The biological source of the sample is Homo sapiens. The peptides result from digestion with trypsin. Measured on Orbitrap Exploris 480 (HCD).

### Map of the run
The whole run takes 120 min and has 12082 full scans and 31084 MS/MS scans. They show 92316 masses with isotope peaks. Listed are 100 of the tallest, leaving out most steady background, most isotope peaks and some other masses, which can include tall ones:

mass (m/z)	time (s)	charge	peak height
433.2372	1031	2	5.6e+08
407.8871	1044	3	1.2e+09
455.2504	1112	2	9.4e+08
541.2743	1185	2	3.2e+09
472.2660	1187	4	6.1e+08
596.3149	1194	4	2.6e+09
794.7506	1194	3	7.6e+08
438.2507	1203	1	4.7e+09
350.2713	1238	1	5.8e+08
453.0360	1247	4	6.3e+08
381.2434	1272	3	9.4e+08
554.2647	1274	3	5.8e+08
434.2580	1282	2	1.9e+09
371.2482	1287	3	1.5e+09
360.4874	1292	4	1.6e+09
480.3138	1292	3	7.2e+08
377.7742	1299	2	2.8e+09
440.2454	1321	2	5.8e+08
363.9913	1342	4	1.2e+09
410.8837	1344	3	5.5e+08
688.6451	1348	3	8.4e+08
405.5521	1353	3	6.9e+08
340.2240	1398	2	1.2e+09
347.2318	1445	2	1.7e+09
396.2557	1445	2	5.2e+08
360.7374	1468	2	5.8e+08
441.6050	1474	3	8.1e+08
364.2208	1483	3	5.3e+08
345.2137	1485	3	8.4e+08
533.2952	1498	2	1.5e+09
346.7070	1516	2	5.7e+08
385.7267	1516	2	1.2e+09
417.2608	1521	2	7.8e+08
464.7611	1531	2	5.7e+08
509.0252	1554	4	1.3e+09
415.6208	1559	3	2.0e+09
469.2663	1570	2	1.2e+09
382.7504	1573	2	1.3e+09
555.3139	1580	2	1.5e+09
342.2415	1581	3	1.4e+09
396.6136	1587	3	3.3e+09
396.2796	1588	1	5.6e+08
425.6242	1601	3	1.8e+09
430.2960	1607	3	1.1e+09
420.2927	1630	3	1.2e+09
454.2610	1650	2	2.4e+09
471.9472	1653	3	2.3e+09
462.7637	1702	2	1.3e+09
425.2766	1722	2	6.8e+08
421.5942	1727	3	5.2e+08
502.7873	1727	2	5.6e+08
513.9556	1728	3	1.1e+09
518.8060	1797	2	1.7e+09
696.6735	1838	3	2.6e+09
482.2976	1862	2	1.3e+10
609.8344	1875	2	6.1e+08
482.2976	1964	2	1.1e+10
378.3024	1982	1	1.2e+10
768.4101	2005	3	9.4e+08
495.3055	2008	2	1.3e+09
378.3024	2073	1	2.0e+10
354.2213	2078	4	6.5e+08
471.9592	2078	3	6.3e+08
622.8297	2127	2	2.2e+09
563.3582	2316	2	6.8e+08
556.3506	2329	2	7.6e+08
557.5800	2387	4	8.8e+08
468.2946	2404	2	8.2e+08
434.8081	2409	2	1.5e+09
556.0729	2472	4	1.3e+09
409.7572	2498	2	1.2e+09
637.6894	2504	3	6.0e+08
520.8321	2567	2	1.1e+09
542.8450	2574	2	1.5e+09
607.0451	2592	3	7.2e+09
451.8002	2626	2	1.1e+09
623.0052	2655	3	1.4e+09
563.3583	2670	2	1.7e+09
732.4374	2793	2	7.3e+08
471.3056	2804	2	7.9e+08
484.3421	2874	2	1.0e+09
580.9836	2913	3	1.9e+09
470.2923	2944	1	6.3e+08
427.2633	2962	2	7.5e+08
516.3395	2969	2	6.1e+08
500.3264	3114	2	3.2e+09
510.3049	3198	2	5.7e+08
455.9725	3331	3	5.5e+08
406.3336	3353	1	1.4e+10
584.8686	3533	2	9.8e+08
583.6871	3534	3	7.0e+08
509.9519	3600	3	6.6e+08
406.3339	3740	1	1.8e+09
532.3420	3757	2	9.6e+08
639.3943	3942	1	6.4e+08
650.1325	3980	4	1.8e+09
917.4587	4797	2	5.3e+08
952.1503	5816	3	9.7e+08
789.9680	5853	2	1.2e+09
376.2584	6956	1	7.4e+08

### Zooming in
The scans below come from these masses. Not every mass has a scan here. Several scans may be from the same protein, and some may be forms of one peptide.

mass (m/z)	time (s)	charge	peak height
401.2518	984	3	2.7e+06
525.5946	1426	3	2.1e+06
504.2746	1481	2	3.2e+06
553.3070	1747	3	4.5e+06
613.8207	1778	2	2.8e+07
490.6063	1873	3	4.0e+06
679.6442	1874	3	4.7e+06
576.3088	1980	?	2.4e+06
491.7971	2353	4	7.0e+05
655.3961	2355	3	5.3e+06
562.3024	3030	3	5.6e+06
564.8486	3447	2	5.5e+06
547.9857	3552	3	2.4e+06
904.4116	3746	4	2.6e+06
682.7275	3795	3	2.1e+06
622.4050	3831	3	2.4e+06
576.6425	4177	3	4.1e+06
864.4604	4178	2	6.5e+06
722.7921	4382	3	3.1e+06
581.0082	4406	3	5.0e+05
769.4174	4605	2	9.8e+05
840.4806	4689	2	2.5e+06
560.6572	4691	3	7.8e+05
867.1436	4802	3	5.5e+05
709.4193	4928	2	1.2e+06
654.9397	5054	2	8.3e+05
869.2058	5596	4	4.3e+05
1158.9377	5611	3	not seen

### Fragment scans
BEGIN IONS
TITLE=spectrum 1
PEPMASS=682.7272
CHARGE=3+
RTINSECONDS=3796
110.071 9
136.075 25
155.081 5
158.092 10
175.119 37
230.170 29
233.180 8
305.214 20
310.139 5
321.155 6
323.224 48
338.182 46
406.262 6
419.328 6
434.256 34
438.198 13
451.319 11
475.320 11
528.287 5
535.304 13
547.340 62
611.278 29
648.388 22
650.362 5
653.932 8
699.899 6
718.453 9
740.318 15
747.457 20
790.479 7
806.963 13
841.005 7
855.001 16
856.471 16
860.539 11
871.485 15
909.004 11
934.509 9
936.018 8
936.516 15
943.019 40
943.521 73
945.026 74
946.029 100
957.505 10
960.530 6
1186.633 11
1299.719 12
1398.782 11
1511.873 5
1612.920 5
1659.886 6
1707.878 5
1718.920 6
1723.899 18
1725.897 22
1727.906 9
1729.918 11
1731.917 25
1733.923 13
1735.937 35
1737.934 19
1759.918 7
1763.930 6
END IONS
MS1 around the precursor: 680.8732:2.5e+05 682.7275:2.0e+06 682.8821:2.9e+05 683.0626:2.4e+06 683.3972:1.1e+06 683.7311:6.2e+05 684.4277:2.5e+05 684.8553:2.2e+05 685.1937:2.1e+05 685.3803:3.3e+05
Candidates, best first:
#1 (tmtpro)-ETIVLK(tmtpro)E(me)GSEYR (confidence 85%)
Protein: Rho GDP-dissociation inhibitor 2 (ARHGDIB, P52566)
Identified fragments: {"175.119": "y1", "338.182": "y2", "611.278": "y5", "1186.633": "y7", "1299.719": "y8", "650.362": "y8++", "1398.782": "y9", "699.899": "y9++", "1511.873": "y10", "1612.920": "y11", "806.963": "y11++", "434.256": "b1", "535.304": "b2", "648.388": "b3", "747.457": "b4", "860.539": "b5", "718.453": "b7++", "790.479": "b9++", "855.001": "b10++", "158.092": "y1-NH3", "321.155": "y2-NH3", "406.262": "a1", "136.075": "imm(Y)", "305.214": "whole tag"}

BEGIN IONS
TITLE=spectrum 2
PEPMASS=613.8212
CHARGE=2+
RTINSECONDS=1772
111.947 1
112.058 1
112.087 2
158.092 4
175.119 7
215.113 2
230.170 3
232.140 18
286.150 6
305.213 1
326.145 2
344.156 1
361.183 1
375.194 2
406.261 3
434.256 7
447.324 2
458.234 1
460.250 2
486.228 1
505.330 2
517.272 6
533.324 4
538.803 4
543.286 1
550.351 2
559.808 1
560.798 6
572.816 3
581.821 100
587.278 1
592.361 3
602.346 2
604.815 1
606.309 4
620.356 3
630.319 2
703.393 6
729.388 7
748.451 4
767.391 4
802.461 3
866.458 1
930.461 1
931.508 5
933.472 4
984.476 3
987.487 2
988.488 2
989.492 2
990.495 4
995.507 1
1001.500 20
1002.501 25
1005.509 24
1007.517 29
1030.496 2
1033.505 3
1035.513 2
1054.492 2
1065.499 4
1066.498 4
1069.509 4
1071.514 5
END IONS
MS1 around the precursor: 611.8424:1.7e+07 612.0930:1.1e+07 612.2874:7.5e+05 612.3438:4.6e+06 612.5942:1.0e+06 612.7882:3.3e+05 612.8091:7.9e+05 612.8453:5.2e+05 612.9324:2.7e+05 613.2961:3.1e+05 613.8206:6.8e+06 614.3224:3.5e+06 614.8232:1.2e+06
Candidates, best first:
#1 (tmtpro)-EVSM(ox)VEGR (confidence 99%)
Protein: EMILIN-2 (EMILIN2, Q9BXX0)
Identified fragments: {"175.119": "y1", "232.140": "y2", "361.183": "y3", "460.250": "y4", "434.256": "b1", "533.324": "b2", "620.356": "b3", "767.391": "b4", "866.458": "b5", "995.507": "b6", "158.092": "y1-NH3", "215.113": "y2-NH3", "344.156": "y3-NH3", "543.286": "y5-CH4SO", "630.319": "y6-CH4SO", "729.388": "y7-CH4SO", "602.346": "b3-H2O", "703.393": "b4-CH4SO", "802.461": "b5-CH4SO", "931.508": "b6-CH4SO", "406.261": "a1", "505.330": "a2", "592.361": "a3", "581.821": "precursor-CH4SO++", "604.815": "precursor-H2O++", "112.087": "imm(R-NH3)", "305.213": "whole tag"}

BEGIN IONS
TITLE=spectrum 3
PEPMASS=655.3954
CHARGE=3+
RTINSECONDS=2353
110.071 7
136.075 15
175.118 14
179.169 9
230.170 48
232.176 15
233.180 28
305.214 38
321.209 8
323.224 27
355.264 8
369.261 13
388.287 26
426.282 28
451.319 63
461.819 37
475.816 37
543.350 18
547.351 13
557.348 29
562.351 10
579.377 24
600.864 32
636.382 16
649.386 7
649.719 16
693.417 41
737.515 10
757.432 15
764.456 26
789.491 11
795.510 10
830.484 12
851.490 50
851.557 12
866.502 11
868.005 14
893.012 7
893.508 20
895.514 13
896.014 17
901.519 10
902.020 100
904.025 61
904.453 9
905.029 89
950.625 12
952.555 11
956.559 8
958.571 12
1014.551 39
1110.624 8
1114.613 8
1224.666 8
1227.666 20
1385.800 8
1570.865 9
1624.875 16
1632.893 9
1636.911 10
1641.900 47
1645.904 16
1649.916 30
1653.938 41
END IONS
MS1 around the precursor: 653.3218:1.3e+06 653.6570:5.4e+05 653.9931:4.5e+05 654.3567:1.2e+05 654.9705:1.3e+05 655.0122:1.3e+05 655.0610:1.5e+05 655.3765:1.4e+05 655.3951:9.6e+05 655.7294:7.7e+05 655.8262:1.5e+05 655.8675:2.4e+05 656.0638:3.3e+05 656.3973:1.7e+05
Candidates, best first:
#1 (tmtpro)-K(tmtpro)NVYSANQK(tmtpro) (confidence 99%)
Protein: Perilipin-2 (PLIN2, Q99541)
Identified fragments: {"451.319": "y1", "579.377": "y2", "693.417": "y3", "764.456": "y4", "851.490": "y5", "1014.551": "y6", "1227.666": "y8", "737.515": "b1", "369.261": "b1++", "851.557": "b2", "426.282": "b2++", "950.625": "b3", "475.816": "b3++", "557.348": "b4++", "600.864": "b5++", "636.382": "b6++", "1385.800": "b7", "757.432": "b8++", "562.351": "y2-NH3", "649.386": "precursor-H2O+++", "649.719": "precursor-NH3+++", "136.075": "imm(Y)", "305.214": "whole tag"}

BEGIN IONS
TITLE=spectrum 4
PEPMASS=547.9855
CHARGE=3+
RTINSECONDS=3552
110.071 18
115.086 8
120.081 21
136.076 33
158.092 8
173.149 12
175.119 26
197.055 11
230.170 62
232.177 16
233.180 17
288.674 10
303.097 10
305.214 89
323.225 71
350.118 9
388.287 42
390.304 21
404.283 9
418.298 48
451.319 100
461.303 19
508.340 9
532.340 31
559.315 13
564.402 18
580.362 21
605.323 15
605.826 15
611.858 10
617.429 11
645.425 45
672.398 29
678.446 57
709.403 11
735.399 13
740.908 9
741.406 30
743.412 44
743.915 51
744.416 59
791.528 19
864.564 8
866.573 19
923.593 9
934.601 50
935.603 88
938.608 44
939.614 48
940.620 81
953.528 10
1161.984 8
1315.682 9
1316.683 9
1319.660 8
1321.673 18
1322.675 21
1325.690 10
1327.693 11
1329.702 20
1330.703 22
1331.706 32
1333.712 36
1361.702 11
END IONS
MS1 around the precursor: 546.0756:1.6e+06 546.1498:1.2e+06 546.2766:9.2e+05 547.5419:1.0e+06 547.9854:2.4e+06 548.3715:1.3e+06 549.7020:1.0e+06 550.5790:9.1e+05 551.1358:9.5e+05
Candidates, best first:
#1 (tmtpro)-DRLPFEEK(tmtpro) (confidence 90%)
Protein: Supervillin (SVIL, O95425)
Identified fragments: {"451.319": "y1", "580.362": "y2", "709.403": "y3", "953.528": "y5", "611.858": "y7++", "288.674": "b2++", "559.315": "b2-NH3", "672.398": "b3-NH3", "120.081": "imm(F)", "305.214": "whole tag"}

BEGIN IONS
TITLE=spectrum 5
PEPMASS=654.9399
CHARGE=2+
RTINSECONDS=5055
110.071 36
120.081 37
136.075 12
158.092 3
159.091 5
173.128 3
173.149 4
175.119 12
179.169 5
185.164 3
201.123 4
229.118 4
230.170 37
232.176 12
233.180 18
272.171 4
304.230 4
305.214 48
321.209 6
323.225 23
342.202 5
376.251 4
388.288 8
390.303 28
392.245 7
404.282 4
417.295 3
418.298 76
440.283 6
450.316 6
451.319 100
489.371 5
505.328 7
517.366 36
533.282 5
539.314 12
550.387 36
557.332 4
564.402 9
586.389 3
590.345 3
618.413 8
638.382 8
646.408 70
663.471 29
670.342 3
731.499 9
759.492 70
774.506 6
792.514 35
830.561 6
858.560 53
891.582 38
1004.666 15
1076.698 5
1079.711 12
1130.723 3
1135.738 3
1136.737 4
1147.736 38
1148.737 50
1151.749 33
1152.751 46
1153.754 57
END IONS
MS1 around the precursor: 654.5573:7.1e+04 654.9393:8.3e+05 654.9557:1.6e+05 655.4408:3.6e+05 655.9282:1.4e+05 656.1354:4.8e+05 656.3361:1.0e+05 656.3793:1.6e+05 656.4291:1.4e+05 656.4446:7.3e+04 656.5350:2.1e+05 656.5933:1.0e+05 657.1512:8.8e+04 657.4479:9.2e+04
Candidates, best first: no peptide assigned

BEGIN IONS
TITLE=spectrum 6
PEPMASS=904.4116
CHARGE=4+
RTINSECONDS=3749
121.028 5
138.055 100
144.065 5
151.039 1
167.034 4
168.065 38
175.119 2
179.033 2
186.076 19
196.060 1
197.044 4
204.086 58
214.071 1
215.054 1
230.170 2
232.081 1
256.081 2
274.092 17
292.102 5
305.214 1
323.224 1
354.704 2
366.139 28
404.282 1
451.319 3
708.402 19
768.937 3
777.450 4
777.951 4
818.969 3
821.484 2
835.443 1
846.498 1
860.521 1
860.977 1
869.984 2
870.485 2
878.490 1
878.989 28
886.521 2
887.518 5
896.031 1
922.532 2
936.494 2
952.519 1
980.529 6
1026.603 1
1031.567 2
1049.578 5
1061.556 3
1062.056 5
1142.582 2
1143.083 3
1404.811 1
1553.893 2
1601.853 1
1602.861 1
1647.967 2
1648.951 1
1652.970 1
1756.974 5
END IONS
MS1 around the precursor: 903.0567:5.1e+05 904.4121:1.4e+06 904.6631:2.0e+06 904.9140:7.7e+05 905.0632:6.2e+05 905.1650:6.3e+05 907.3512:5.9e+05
Candidates, best first:
#1 (tmtpro)-GGNVTLPC(cam)K(tmtpro), glycosylated (about 2061 Da of glycan, composition uncertain) (confidence 90%)
Protein: Hyaluronan and proteoglycan link protein 1 (HAPLN1, P10915)
Identified fragments: {"451.319": "y1", "708.402": "y3", "354.704": "y3++", "821.484": "y4", "922.532": "y5", "846.498": "b6", "138.055": "ox HexNAc fragment", "144.065": "ox HexNAc fragment", "168.065": "ox HexNAc-2H2O", "186.076": "ox HexNAc-H2O", "204.086": "ox HexNAc", "366.139": "ox HexHexNAc", "777.450": "Y0++", "878.989": "Y1++", "980.529": "Y2++", "1061.556": "Y3++", "1142.582": "Y4++", "1553.893": "Y0", "1756.974": "Y1", "305.214": "whole tag", "777.951": "Y0++ 13C", "1062.056": "Y3++ 13C", "1143.083": "Y4++ 13C"}

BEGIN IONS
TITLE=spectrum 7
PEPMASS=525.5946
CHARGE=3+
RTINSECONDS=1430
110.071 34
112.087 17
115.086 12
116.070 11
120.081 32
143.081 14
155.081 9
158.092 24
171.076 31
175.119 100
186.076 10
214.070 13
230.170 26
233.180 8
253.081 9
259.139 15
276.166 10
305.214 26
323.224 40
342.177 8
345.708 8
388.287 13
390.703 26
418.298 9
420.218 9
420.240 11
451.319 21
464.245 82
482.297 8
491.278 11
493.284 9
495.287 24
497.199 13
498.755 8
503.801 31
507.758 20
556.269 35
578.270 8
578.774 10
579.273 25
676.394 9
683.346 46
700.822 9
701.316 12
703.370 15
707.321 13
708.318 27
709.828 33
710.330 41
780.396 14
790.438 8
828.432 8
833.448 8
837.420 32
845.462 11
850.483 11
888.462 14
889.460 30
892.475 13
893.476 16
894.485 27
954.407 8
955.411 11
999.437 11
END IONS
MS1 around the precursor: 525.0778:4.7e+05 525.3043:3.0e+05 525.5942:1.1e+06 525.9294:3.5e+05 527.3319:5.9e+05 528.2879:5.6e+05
Candidates, best first:
#1 (tmtpro)-DRGSFEDSTTR (confidence 99%)
Protein: cGMP-dependent protein kinase 1 (PRKG1, Q13976)
Identified fragments: {"175.119": "y1", "276.166": "y2", "464.245": "y4", "579.273": "y5", "708.318": "y6", "999.437": "y9", "578.270": "y10++", "420.240": "b1", "498.755": "b6++", "556.269": "b7++", "158.092": "y1-NH3", "259.139": "y2-NH3", "703.370": "b4-NH3", "112.087": "imm(R-NH3)", "120.081": "imm(F)", "305.214": "whole tag", "578.774": "y10++ 13C"}

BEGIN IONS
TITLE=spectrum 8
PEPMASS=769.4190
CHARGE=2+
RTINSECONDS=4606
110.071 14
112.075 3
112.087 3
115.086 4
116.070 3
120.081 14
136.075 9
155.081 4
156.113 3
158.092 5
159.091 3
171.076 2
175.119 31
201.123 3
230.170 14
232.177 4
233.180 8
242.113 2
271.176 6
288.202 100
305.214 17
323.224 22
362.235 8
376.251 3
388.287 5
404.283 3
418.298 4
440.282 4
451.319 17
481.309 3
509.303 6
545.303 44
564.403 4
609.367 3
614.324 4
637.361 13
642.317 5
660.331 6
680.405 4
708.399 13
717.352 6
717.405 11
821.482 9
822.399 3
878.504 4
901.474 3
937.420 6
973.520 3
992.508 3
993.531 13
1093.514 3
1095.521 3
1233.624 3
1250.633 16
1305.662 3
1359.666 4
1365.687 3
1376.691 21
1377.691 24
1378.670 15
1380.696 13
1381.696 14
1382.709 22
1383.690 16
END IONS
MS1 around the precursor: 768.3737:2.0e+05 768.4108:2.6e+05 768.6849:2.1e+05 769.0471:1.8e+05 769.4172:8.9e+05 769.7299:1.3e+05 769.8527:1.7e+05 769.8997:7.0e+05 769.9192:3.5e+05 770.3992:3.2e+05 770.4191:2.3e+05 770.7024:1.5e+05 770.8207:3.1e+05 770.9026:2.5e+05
Candidates, best first:
#1 (tmtpro)-GFQALGDAADIR (confidence 99%)
Protein: Metalloproteinase inhibitor 1 (TIMP1, P01033)
Identified fragments: {"175.119": "y1", "288.202": "y2", "545.303": "y5", "660.331": "y6", "717.352": "y7", "901.474": "y9", "362.235": "b1", "509.303": "b2", "637.361": "b3", "708.399": "b4", "821.482": "b5", "878.504": "b6", "993.531": "b7", "1250.633": "b10", "158.092": "y1-NH3", "271.176": "y2-NH3", "642.317": "y6-H2O", "481.309": "a2", "609.367": "a3", "680.405": "a4", "112.087": "imm(R-NH3)", "120.081": "imm(F)", "305.214": "whole tag"}

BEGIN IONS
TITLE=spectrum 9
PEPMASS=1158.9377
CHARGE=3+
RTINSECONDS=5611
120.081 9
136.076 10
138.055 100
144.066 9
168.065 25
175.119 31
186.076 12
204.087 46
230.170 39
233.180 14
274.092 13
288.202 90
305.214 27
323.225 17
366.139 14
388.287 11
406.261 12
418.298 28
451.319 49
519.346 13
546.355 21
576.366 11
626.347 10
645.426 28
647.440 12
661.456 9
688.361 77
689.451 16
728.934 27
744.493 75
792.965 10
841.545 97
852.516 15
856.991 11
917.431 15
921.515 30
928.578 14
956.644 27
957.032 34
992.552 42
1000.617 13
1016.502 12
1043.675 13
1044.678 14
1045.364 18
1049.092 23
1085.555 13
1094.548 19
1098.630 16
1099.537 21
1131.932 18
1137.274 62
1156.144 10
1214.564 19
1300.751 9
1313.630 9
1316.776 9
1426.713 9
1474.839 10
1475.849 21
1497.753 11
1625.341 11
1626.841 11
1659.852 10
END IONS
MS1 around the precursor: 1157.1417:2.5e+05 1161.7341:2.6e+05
Candidates, best first:
#1 (tmtpro)-TLGLYGK(tmtpro)DQQEAALVDM(ox)VNDGVEDLR isolated at M+1 (confidence 99%)
Protein: Glutathione S-transferase P (GSTP1, P09211)
Identified fragments: {"175.119": "y1", "288.202": "y2", "688.361": "y6", "917.431": "y8", "1016.502": "y9", "406.261": "b1", "519.346": "b2", "576.366": "b3", "689.451": "b4", "852.516": "b5", "728.934": "b8++", "792.965": "b9++", "856.991": "b10++", "921.515": "b11++", "957.032": "b12++", "992.552": "b13++", "1049.092": "b14++", "1098.630": "b15++", "1156.144": "b16++", "1099.537": "y10-CH4SO", "1214.564": "y11-CH4SO", "1313.630": "y12-CH4SO", "1426.713": "y13-CH4SO", "1497.753": "y14-CH4SO", "661.456": "a4", "1137.274": "precursor-CH4SO+++", "136.076": "imm(Y)", "305.214": "whole tag"}

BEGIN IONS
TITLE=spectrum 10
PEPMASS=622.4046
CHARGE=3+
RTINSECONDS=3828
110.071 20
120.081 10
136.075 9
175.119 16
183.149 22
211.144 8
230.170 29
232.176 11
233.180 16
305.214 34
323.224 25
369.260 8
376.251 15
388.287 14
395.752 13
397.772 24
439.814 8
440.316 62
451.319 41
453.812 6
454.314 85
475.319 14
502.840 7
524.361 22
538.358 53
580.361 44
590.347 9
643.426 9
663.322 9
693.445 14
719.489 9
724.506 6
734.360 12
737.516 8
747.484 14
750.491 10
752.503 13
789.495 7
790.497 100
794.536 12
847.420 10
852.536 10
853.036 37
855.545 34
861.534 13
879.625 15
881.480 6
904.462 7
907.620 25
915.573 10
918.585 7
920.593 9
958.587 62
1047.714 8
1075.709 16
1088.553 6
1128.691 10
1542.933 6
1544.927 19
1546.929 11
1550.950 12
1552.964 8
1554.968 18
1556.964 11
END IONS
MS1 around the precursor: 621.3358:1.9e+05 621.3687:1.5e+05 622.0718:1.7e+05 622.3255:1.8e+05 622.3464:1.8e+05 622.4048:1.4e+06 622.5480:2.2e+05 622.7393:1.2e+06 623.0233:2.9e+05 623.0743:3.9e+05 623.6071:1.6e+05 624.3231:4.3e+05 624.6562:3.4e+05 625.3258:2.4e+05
Candidates, best first:
#1 (tmtpro)-K(tmtpro)GLPAPIEK(tmtpro) (confidence 99%)
Protein: Immunoglobulin heavy constant gamma 2 (IGHG2, P01859)
Identified fragments: {"451.319": "y1", "580.361": "y2", "693.445": "y3", "790.497": "y4", "395.752": "y4++", "861.534": "y5", "958.587": "y6", "1128.691": "y8", "737.516": "b1", "369.260": "b1++", "794.536": "b2", "397.772": "b2++", "907.620": "b3", "454.314": "b3++", "502.840": "b4++", "1075.709": "b5", "538.358": "b5++", "643.426": "b7++", "879.625": "a3", "1047.714": "a5", "183.149": "int LP-CO", "211.144": "int LP", "305.214": "whole tag"}

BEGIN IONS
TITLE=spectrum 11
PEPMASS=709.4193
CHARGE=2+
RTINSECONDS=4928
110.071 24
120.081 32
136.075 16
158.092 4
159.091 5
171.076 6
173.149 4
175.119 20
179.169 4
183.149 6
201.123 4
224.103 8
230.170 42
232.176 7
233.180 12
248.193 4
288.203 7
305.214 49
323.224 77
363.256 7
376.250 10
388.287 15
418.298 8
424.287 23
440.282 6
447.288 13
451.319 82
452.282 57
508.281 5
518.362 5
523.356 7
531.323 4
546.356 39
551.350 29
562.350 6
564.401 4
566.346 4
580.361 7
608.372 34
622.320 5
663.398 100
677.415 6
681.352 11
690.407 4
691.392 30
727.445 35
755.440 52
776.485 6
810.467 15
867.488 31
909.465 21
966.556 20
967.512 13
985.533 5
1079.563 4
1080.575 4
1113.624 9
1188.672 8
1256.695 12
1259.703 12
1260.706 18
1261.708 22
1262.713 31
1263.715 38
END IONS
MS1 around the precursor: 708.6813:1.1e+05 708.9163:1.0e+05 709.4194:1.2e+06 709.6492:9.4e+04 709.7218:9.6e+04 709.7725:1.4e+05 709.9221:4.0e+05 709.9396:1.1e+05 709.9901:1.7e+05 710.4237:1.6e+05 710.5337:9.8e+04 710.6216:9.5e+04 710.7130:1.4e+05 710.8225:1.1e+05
Candidates, best first:
#1 (tmtpro)-FVGFPDK(tmtpro) (confidence 99%)
Protein: Hyaluronan and proteoglycan link protein 1 (HAPLN1, P10915)
Identified fragments: {"451.319": "y1", "566.346": "y2", "663.398": "y3", "810.467": "y4", "867.488": "y5", "966.556": "y6", "452.282": "b1", "551.350": "b2", "608.372": "b3", "755.440": "b4", "967.512": "b6", "424.287": "a1", "523.356": "a2", "727.445": "a4", "120.081": "imm(F)", "305.214": "whole tag"}

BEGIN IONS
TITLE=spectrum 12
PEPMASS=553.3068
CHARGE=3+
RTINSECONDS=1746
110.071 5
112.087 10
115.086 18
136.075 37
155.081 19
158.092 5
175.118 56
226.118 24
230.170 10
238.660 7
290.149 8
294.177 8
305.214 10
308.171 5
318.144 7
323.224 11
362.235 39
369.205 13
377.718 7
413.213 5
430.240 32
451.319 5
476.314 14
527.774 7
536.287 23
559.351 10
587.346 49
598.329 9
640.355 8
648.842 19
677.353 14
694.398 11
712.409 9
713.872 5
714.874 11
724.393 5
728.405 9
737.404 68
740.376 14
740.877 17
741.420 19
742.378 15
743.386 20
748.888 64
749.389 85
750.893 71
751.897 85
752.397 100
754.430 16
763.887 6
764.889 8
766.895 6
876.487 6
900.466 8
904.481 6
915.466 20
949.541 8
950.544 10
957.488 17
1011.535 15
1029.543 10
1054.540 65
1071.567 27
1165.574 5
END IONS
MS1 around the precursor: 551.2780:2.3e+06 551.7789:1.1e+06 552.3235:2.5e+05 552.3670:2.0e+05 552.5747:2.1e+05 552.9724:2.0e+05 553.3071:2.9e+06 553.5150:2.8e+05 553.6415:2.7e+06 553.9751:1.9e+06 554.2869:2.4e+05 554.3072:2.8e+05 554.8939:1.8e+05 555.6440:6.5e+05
Candidates, best first:
#1 (tmtpro)-GPQPGYPARPSAR (confidence 99%)
Protein: EMILIN-2 (EMILIN2, Q9BXX0)
Identified fragments: {"175.118": "y1", "430.240": "y4", "754.430": "y7", "377.718": "y7++", "1071.567": "y10", "536.287": "y10++", "648.842": "y12++", "362.235": "b1", "587.346": "b3", "741.420": "b5", "904.481": "b6", "158.092": "y1-NH3", "413.213": "y4-NH3", "640.355": "y6-NH3", "737.404": "y7-NH3", "369.205": "y7-NH3++", "900.466": "y8-NH3", "957.488": "y9-NH3", "1054.540": "y10-NH3", "527.774": "y10-NH3++", "724.393": "b5-NH3", "559.351": "a3", "876.487": "a6", "155.081": "int PG", "226.118": "int PQ", "318.144": "int PGY", "112.087": "imm(R-NH3)", "136.075": "imm(Y)", "305.214": "whole tag"}

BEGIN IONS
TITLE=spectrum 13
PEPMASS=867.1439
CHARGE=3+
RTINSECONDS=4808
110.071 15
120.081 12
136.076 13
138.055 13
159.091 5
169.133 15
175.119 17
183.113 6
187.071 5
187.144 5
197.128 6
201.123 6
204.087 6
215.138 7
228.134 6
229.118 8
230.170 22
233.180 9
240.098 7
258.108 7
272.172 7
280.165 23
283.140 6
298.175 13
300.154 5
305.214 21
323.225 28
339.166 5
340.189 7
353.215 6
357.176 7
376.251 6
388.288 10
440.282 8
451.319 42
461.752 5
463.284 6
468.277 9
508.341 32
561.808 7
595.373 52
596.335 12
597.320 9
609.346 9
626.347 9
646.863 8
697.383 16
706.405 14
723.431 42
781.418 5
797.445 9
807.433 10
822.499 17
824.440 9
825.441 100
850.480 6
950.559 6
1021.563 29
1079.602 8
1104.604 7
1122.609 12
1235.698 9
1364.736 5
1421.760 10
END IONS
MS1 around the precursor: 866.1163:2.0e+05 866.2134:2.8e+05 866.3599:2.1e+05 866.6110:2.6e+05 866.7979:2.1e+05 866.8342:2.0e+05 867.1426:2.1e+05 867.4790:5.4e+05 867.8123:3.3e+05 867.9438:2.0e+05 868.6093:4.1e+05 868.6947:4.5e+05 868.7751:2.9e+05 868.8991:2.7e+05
Candidates, best first:
#1 (tmtpro)-YQTQPVTLGEVEQVQSGK(tmtpro) (confidence 99%)
Protein: Supervillin (SVIL, O95425)
Identified fragments: {"451.319": "y1", "508.341": "y2", "595.373": "y3", "723.431": "y4", "822.499": "y5", "950.559": "y6", "1079.602": "y7", "1364.736": "y10", "468.277": "b1", "596.335": "b2", "697.383": "b3", "825.441": "b4", "1021.563": "b6", "1122.609": "b7", "1235.698": "b8", "1421.760": "b10", "706.405": "y4-NH3", "353.215": "y4-H2O++", "781.418": "y12-NH3++", "807.433": "b4-H2O", "1104.604": "b7-H2O", "440.282": "a1", "797.445": "a4", "169.133": "int PV-CO", "183.113": "int VT-H2O", "187.071": "int GE", "187.144": "int TL-CO", "197.128": "int PV", "201.123": "int VT", "215.138": "int TL", "228.134": "int QV", "229.118": "int EV", "240.098": "int EQ-H2O", "258.108": "int EQ", "280.165": "int PVT-H2O", "298.175": "int PVT", "300.154": "int LGE", "339.166": "int VEQ-H2O", "357.176": "int VEQ", "597.320": "int PVTLGE", "136.076": "imm(Y)", "305.214": "whole tag"}

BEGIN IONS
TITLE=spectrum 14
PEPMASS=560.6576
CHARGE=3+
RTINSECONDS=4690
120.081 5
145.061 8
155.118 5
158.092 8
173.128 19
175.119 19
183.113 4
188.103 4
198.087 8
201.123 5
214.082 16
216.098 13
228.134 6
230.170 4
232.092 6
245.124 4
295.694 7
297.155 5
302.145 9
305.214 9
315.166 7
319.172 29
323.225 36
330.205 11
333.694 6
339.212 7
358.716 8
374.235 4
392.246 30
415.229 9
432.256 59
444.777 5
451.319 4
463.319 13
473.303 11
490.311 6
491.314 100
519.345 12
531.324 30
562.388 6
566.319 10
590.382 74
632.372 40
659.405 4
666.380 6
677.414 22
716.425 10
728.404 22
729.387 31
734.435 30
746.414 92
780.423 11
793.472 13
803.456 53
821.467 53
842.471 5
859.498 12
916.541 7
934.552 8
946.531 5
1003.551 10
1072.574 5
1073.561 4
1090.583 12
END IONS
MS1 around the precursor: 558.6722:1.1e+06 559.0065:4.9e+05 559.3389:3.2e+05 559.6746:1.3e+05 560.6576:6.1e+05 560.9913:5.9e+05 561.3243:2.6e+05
Candidates, best first:
#1 (tmtpro)-SVVSGSINTVLGSR (confidence 99%)
Protein: Perilipin-2 (PLIN2, Q99541)
Identified fragments: {"175.119": "y1", "319.172": "y3", "432.256": "y4", "531.324": "y5", "632.372": "y6", "746.414": "y7", "859.498": "y8", "946.531": "y9", "1003.551": "y10", "1090.583": "y11", "392.246": "b1", "491.314": "b2", "590.382": "b3", "677.414": "b4", "734.435": "b5", "821.467": "b6", "934.552": "b7", "158.092": "y1-NH3", "245.124": "y2-NH3", "302.145": "y3-NH3", "415.229": "y4-NH3", "728.404": "y7-H2O", "729.387": "y7-NH3", "842.471": "y8-NH3", "1072.574": "y11-H2O", "1073.561": "y11-NH3", "473.303": "b2-H2O", "659.405": "b4-H2O", "716.425": "b5-H2O", "803.456": "b6-H2O", "916.541": "b7-H2O", "463.319": "a2", "562.388": "a3", "793.472": "a6", "145.061": "int SG", "173.128": "int SI-CO", "183.113": "int SI-H2O", "188.103": "int NT-CO", "198.087": "int NT-H2O", "201.123": "int SI", "214.082": "int SGS-H2O", "216.098": "int NT", "228.134": "int IN", "232.092": "int SGS", "297.155": "int SIN-H2O", "315.166": "int SIN", "305.214": "whole tag"}

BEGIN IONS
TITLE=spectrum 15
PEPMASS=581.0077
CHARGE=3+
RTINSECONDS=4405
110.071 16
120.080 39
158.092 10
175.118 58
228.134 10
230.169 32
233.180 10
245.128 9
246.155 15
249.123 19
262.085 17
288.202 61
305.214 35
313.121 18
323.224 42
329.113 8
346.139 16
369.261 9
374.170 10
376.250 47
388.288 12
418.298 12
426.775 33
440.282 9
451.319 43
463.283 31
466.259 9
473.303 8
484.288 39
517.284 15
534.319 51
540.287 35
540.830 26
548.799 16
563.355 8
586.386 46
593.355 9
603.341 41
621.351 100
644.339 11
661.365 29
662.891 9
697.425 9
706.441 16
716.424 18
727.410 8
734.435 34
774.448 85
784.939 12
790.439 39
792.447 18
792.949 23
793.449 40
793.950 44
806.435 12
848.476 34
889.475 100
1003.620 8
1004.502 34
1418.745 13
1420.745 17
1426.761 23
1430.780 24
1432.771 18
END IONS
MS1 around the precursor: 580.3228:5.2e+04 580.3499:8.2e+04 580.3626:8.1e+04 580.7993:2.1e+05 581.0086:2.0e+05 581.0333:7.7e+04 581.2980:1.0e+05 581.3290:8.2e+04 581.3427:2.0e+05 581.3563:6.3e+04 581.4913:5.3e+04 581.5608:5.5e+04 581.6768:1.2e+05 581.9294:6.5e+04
Candidates, best first:
#1 (tmtpro)-K(tmtpro)N(deam)DIPFELR (confidence 99%)
Protein: Glutathione S-transferase theta-1 (GSTT1, P30711)
Identified fragments: {"175.118": "y1", "288.202": "y2", "661.365": "y5", "774.448": "y6", "889.475": "y7", "1004.502": "y8", "369.261": "b1++", "426.775": "b2++", "484.288": "b3++", "540.830": "b4++", "662.891": "b6++", "727.410": "b7++", "158.092": "y1-NH3", "644.339": "y5-NH3", "374.170": "int PFE", "120.080": "imm(F)", "305.214": "whole tag"}

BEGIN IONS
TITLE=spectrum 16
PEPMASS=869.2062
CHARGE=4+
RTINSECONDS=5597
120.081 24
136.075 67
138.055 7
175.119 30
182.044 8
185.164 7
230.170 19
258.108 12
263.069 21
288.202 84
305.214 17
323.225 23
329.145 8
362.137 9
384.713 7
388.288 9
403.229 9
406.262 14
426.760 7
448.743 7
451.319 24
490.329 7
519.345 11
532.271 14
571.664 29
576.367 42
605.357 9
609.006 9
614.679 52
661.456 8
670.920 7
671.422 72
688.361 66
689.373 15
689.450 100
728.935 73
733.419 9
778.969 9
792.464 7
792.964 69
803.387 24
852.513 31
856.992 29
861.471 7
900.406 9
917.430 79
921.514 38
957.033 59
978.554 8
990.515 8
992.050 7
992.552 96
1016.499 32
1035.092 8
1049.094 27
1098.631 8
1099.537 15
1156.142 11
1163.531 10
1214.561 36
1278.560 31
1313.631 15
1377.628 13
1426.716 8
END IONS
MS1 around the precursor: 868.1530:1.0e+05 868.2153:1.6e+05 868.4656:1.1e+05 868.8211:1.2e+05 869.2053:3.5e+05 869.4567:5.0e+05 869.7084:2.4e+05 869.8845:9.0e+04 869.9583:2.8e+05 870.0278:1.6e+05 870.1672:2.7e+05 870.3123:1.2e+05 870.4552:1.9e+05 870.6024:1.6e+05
Candidates, best first:
#1 (tmtpro)-TLGLYGK(tmtpro)DQQEAALVDM(ox)VNDGVEDLR (confidence 99%)
Protein: Glutathione S-transferase P (GSTP1, P09211)
Identified fragments: {"175.119": "y1", "288.202": "y2", "403.229": "y3", "532.271": "y4", "688.361": "y6", "803.387": "y7", "917.430": "y8", "1016.499": "y9", "1163.531": "y10", "1278.560": "y11", "1377.628": "y12", "406.262": "b1", "519.345": "b2", "576.367": "b3", "689.450": "b4", "852.513": "b5", "671.422": "b7++", "728.935": "b8++", "792.964": "b9++", "856.992": "b10++", "921.514": "b11++", "957.033": "b12++", "992.552": "b13++", "1049.094": "b14++", "1098.631": "b15++", "1156.142": "b16++", "900.406": "y8-NH3", "1099.537": "y10-CH4SO", "1214.561": "y11-CH4SO", "1313.631": "y12-CH4SO", "1426.716": "y13-CH4SO", "661.456": "a4", "258.108": "int QE", "263.069": "int DM(ox)", "329.145": "int QEA", "362.137": "int VDM(ox)", "490.329": "int GK(tmtpro)", "605.357": "int GK(tmtpro)D", "733.419": "int GK(tmtpro)DQ", "136.075": "imm(Y)", "305.214": "whole tag"}

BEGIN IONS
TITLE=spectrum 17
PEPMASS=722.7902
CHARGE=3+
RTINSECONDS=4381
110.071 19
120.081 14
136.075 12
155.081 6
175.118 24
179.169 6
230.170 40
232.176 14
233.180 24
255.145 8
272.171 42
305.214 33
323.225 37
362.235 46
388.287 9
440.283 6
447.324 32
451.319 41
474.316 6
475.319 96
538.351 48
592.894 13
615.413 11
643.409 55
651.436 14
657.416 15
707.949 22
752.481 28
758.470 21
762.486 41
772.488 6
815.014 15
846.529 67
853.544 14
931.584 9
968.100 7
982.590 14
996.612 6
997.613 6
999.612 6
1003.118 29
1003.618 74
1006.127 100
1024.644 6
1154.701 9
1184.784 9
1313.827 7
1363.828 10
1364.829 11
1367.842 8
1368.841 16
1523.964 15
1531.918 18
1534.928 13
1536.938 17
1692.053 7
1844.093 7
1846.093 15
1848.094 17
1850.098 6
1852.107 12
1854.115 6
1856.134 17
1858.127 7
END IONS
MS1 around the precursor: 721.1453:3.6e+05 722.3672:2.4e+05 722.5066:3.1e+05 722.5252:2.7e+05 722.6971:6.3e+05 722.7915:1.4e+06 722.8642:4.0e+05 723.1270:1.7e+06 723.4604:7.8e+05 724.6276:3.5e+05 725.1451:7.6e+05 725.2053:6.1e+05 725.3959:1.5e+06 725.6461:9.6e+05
Candidates, best first:
#1 (tmtpro)-GLPAPIEK(tmtpro)TISK(tmtpro) (confidence 99%)
Protein: Immunoglobulin heavy constant gamma 2 (IGHG2, P01859)
Identified fragments: {"451.319": "y1", "538.351": "y2", "651.436": "y3", "752.481": "y4", "1184.784": "y5", "592.894": "y5++", "1313.827": "y6", "657.416": "y6++", "1523.964": "y8", "762.486": "y8++", "1692.053": "y10", "846.529": "y10++", "362.235": "b1", "475.319": "b2", "643.409": "b4", "853.544": "b6", "982.590": "b7", "707.949": "b8++", "758.470": "b9++", "815.014": "b10++", "447.324": "a2", "615.413": "a4", "772.488": "int PIEK(tmtpro)", "305.214": "whole tag"}

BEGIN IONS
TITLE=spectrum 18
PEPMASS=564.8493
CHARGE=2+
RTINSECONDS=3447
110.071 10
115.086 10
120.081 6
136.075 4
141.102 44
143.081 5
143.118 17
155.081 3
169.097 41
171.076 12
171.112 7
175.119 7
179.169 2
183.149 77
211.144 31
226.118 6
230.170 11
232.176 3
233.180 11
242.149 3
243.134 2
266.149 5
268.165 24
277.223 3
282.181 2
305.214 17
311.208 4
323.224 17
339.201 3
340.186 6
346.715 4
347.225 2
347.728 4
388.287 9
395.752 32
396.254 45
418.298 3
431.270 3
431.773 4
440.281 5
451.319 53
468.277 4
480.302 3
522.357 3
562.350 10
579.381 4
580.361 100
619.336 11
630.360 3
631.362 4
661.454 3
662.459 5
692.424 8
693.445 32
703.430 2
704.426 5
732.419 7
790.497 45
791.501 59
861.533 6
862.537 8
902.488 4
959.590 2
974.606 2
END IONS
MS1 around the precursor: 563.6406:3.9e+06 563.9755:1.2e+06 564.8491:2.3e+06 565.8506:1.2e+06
Compared with scan 10, this peptide measures about 736.51 Da lighter. Shared peaks include scan 10's y1, y2, y3, y4, y4++ and y5. Shifted by that mass: that scan's b3 to 171.112 (b2 here), b5 to 339.201 (b4 here).
Candidates, best first:
#1 GLPAPIEK(tmtpro) (confidence 99%)
Protein: Immunoglobulin heavy constant gamma 2 (IGHG2, P01859) (or a close relative)
Identified fragments: {"451.319": "y1", "580.361": "y2", "693.445": "y3", "790.497": "y4", "395.752": "y4++", "861.533": "y5", "431.270": "y5++", "171.112": "b2", "268.165": "b3", "339.201": "b4", "562.350": "y2-H2O", "143.118": "a2", "311.208": "a4", "266.149": "int PAP", "282.181": "int LPA", "340.186": "int PIE", "305.214": "whole tag"}

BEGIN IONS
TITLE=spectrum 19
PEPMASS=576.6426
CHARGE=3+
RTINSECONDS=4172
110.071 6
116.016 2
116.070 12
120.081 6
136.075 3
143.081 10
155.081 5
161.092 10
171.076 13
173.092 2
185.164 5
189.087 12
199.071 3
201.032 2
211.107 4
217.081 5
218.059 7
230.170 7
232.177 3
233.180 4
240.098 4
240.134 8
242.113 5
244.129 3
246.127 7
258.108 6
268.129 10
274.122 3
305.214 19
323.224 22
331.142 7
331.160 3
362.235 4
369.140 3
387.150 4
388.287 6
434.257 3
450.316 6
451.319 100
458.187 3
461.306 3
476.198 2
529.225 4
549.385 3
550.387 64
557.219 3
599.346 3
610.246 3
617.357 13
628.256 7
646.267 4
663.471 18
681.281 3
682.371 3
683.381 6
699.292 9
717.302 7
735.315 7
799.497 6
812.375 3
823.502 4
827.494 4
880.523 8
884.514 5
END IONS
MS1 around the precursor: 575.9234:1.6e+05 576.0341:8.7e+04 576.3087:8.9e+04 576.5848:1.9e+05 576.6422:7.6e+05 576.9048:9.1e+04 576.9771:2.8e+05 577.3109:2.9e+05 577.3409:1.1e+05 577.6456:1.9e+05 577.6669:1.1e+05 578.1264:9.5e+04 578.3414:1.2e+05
Candidates, best first:
#1 STSESTAALGC(cam)LVK(tmtpro) (confidence 99%)
Protein: Immunoglobulin heavy constant gamma 2 (IGHG2, P01859) (or a close relative)
Identified fragments: {"451.319": "y1", "550.387": "y2", "663.471": "y3", "823.502": "y4", "880.523": "y5", "189.087": "b2", "735.315": "b8", "171.076": "b2-H2O", "258.108": "b3-H2O", "387.150": "b4-H2O", "646.267": "b7-H2O", "717.302": "b8-H2O", "161.092": "a2", "143.081": "int AA", "155.081": "int TA-H2O", "173.092": "int TA", "199.071": "int SE-H2O", "217.081": "int SE", "218.059": "int GC(cam)", "244.129": "int TAA", "246.127": "int C(cam)L-CO", "274.122": "int C(cam)L", "331.142": "int LGC(cam)", "331.160": "int STAA", "305.214": "whole tag"}

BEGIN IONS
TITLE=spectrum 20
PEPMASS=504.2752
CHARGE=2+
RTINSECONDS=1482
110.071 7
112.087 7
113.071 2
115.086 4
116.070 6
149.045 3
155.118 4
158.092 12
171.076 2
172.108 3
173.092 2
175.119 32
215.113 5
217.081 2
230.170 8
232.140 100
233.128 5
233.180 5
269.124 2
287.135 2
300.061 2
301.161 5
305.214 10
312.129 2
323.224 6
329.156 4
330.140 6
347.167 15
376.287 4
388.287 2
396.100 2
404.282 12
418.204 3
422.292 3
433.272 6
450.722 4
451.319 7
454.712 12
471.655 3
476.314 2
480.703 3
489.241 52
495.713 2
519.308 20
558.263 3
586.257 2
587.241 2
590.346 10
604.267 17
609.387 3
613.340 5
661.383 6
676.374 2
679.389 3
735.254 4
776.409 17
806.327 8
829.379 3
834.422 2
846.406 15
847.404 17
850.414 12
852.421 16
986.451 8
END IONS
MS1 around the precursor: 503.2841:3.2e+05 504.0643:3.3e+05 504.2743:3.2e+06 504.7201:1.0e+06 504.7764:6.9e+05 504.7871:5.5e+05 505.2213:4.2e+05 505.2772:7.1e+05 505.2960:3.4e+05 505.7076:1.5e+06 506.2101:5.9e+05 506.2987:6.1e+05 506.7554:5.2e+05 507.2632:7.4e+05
Candidates, best first:
#1 (tmtpro)-VN(deam)AADGR (confidence 99%)
Protein: Semaphorin-3C (SEMA3C, Q99985)
Identified fragments: {"175.119": "y1", "232.140": "y2", "347.167": "y3", "418.204": "y4", "489.241": "y5", "604.267": "y6", "404.282": "b1", "519.308": "b2", "590.346": "b3", "661.383": "b4", "776.409": "b5", "158.092": "y1-NH3", "215.113": "y2-NH3", "329.156": "y3-H2O", "330.140": "y3-NH3", "586.257": "y6-H2O", "587.241": "y6-NH3", "376.287": "a1", "112.087": "imm(R-NH3)", "305.214": "whole tag"}

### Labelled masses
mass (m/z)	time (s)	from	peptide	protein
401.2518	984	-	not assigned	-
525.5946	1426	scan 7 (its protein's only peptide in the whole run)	(tmtpro)-DRGSFEDSTTR	PRKG1 (rests on one peptide)
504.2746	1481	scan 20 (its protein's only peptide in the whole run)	(tmtpro)-VN(deam)AADGR	SEMA3C (rests on one peptide)
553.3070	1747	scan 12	(tmtpro)-GPQPGYPARPSAR	EMILIN2
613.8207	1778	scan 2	(tmtpro)-EVSM(ox)VEGR	EMILIN2
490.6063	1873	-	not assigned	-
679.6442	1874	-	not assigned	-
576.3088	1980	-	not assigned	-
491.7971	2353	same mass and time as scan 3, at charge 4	(tmtpro)-K(tmtpro)NVYSANQK(tmtpro)	PLIN2
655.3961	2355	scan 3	(tmtpro)-K(tmtpro)NVYSANQK(tmtpro)	PLIN2
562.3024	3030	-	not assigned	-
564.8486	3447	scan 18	GLPAPIEK(tmtpro)	IGHG2 (or a close relative)
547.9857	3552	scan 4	(tmtpro)-DRLPFEEK(tmtpro)	SVIL
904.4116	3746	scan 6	(tmtpro)-GGNVTLPC(cam)K(tmtpro) carrying about 2061 Da of N-glycan of unsettled composition	HAPLN1
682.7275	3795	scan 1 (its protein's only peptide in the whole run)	(tmtpro)-ETIVLK(tmtpro)E(me)GSEYR	ARHGDIB (rests on one peptide)
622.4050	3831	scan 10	(tmtpro)-K(tmtpro)GLPAPIEK(tmtpro)	IGHG2
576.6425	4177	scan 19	STSESTAALGC(cam)LVK(tmtpro)	IGHG2 (or a close relative)
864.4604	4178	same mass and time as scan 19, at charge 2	STSESTAALGC(cam)LVK(tmtpro)	IGHG2 (or a close relative)
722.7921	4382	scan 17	(tmtpro)-GLPAPIEK(tmtpro)TISK(tmtpro)	IGHG2
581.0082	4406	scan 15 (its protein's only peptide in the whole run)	(tmtpro)-K(tmtpro)N(deam)DIPFELR	GSTT1 (rests on one peptide)
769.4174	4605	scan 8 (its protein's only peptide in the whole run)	(tmtpro)-GFQALGDAADIR	TIMP1 (rests on one peptide)
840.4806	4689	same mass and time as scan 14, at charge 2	(tmtpro)-SVVSGSINTVLGSR	PLIN2
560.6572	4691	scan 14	(tmtpro)-SVVSGSINTVLGSR	PLIN2
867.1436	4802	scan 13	(tmtpro)-YQTQPVTLGEVEQVQSGK(tmtpro)	SVIL
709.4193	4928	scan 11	(tmtpro)-FVGFPDK(tmtpro)	HAPLN1
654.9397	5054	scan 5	not assigned	-
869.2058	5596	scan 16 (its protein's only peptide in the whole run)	(tmtpro)-TLGLYGK(tmtpro)DQQEAALVDM(ox)VNDGVEDLR	GSTP1 (rests on one peptide)
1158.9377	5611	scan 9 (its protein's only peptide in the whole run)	(tmtpro)-TLGLYGK(tmtpro)DQQEAALVDM(ox)VNDGVEDLR isolated at M+1	GSTP1 (rests on one peptide)

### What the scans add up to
- Scans 2 and 12: 2 peptides of EMILIN-2 (EMILIN2, Q9BXX0). These scans cover residues 31-43 and 698-705 of its 1053 residues.
- Scans 3 and 14: 2 peptides of Perilipin-2 (PLIN2, Q99541). These scans cover residues 154-167 and 265-273 of its 437 residues.
- Scans 4 and 13: 2 peptides of Supervillin (SVIL, O95425). These scans cover residues 850-867 and 1033-1040 of its 2214 residues.
- Scans 6 and 11: 2 peptides of Hyaluronan and proteoglycan link protein 1 (HAPLN1, P10915). These scans cover residues 54-62 and 334-340 of its 354 residues.
- Scans 10, 17, 18 and 19: 4 peptides of Immunoglobulin heavy constant gamma 2 (IGHG2, P01859). These scans cover residues 17-30 and 205-217 of its 395 residues. 2 of the peptides could also come from a close relative.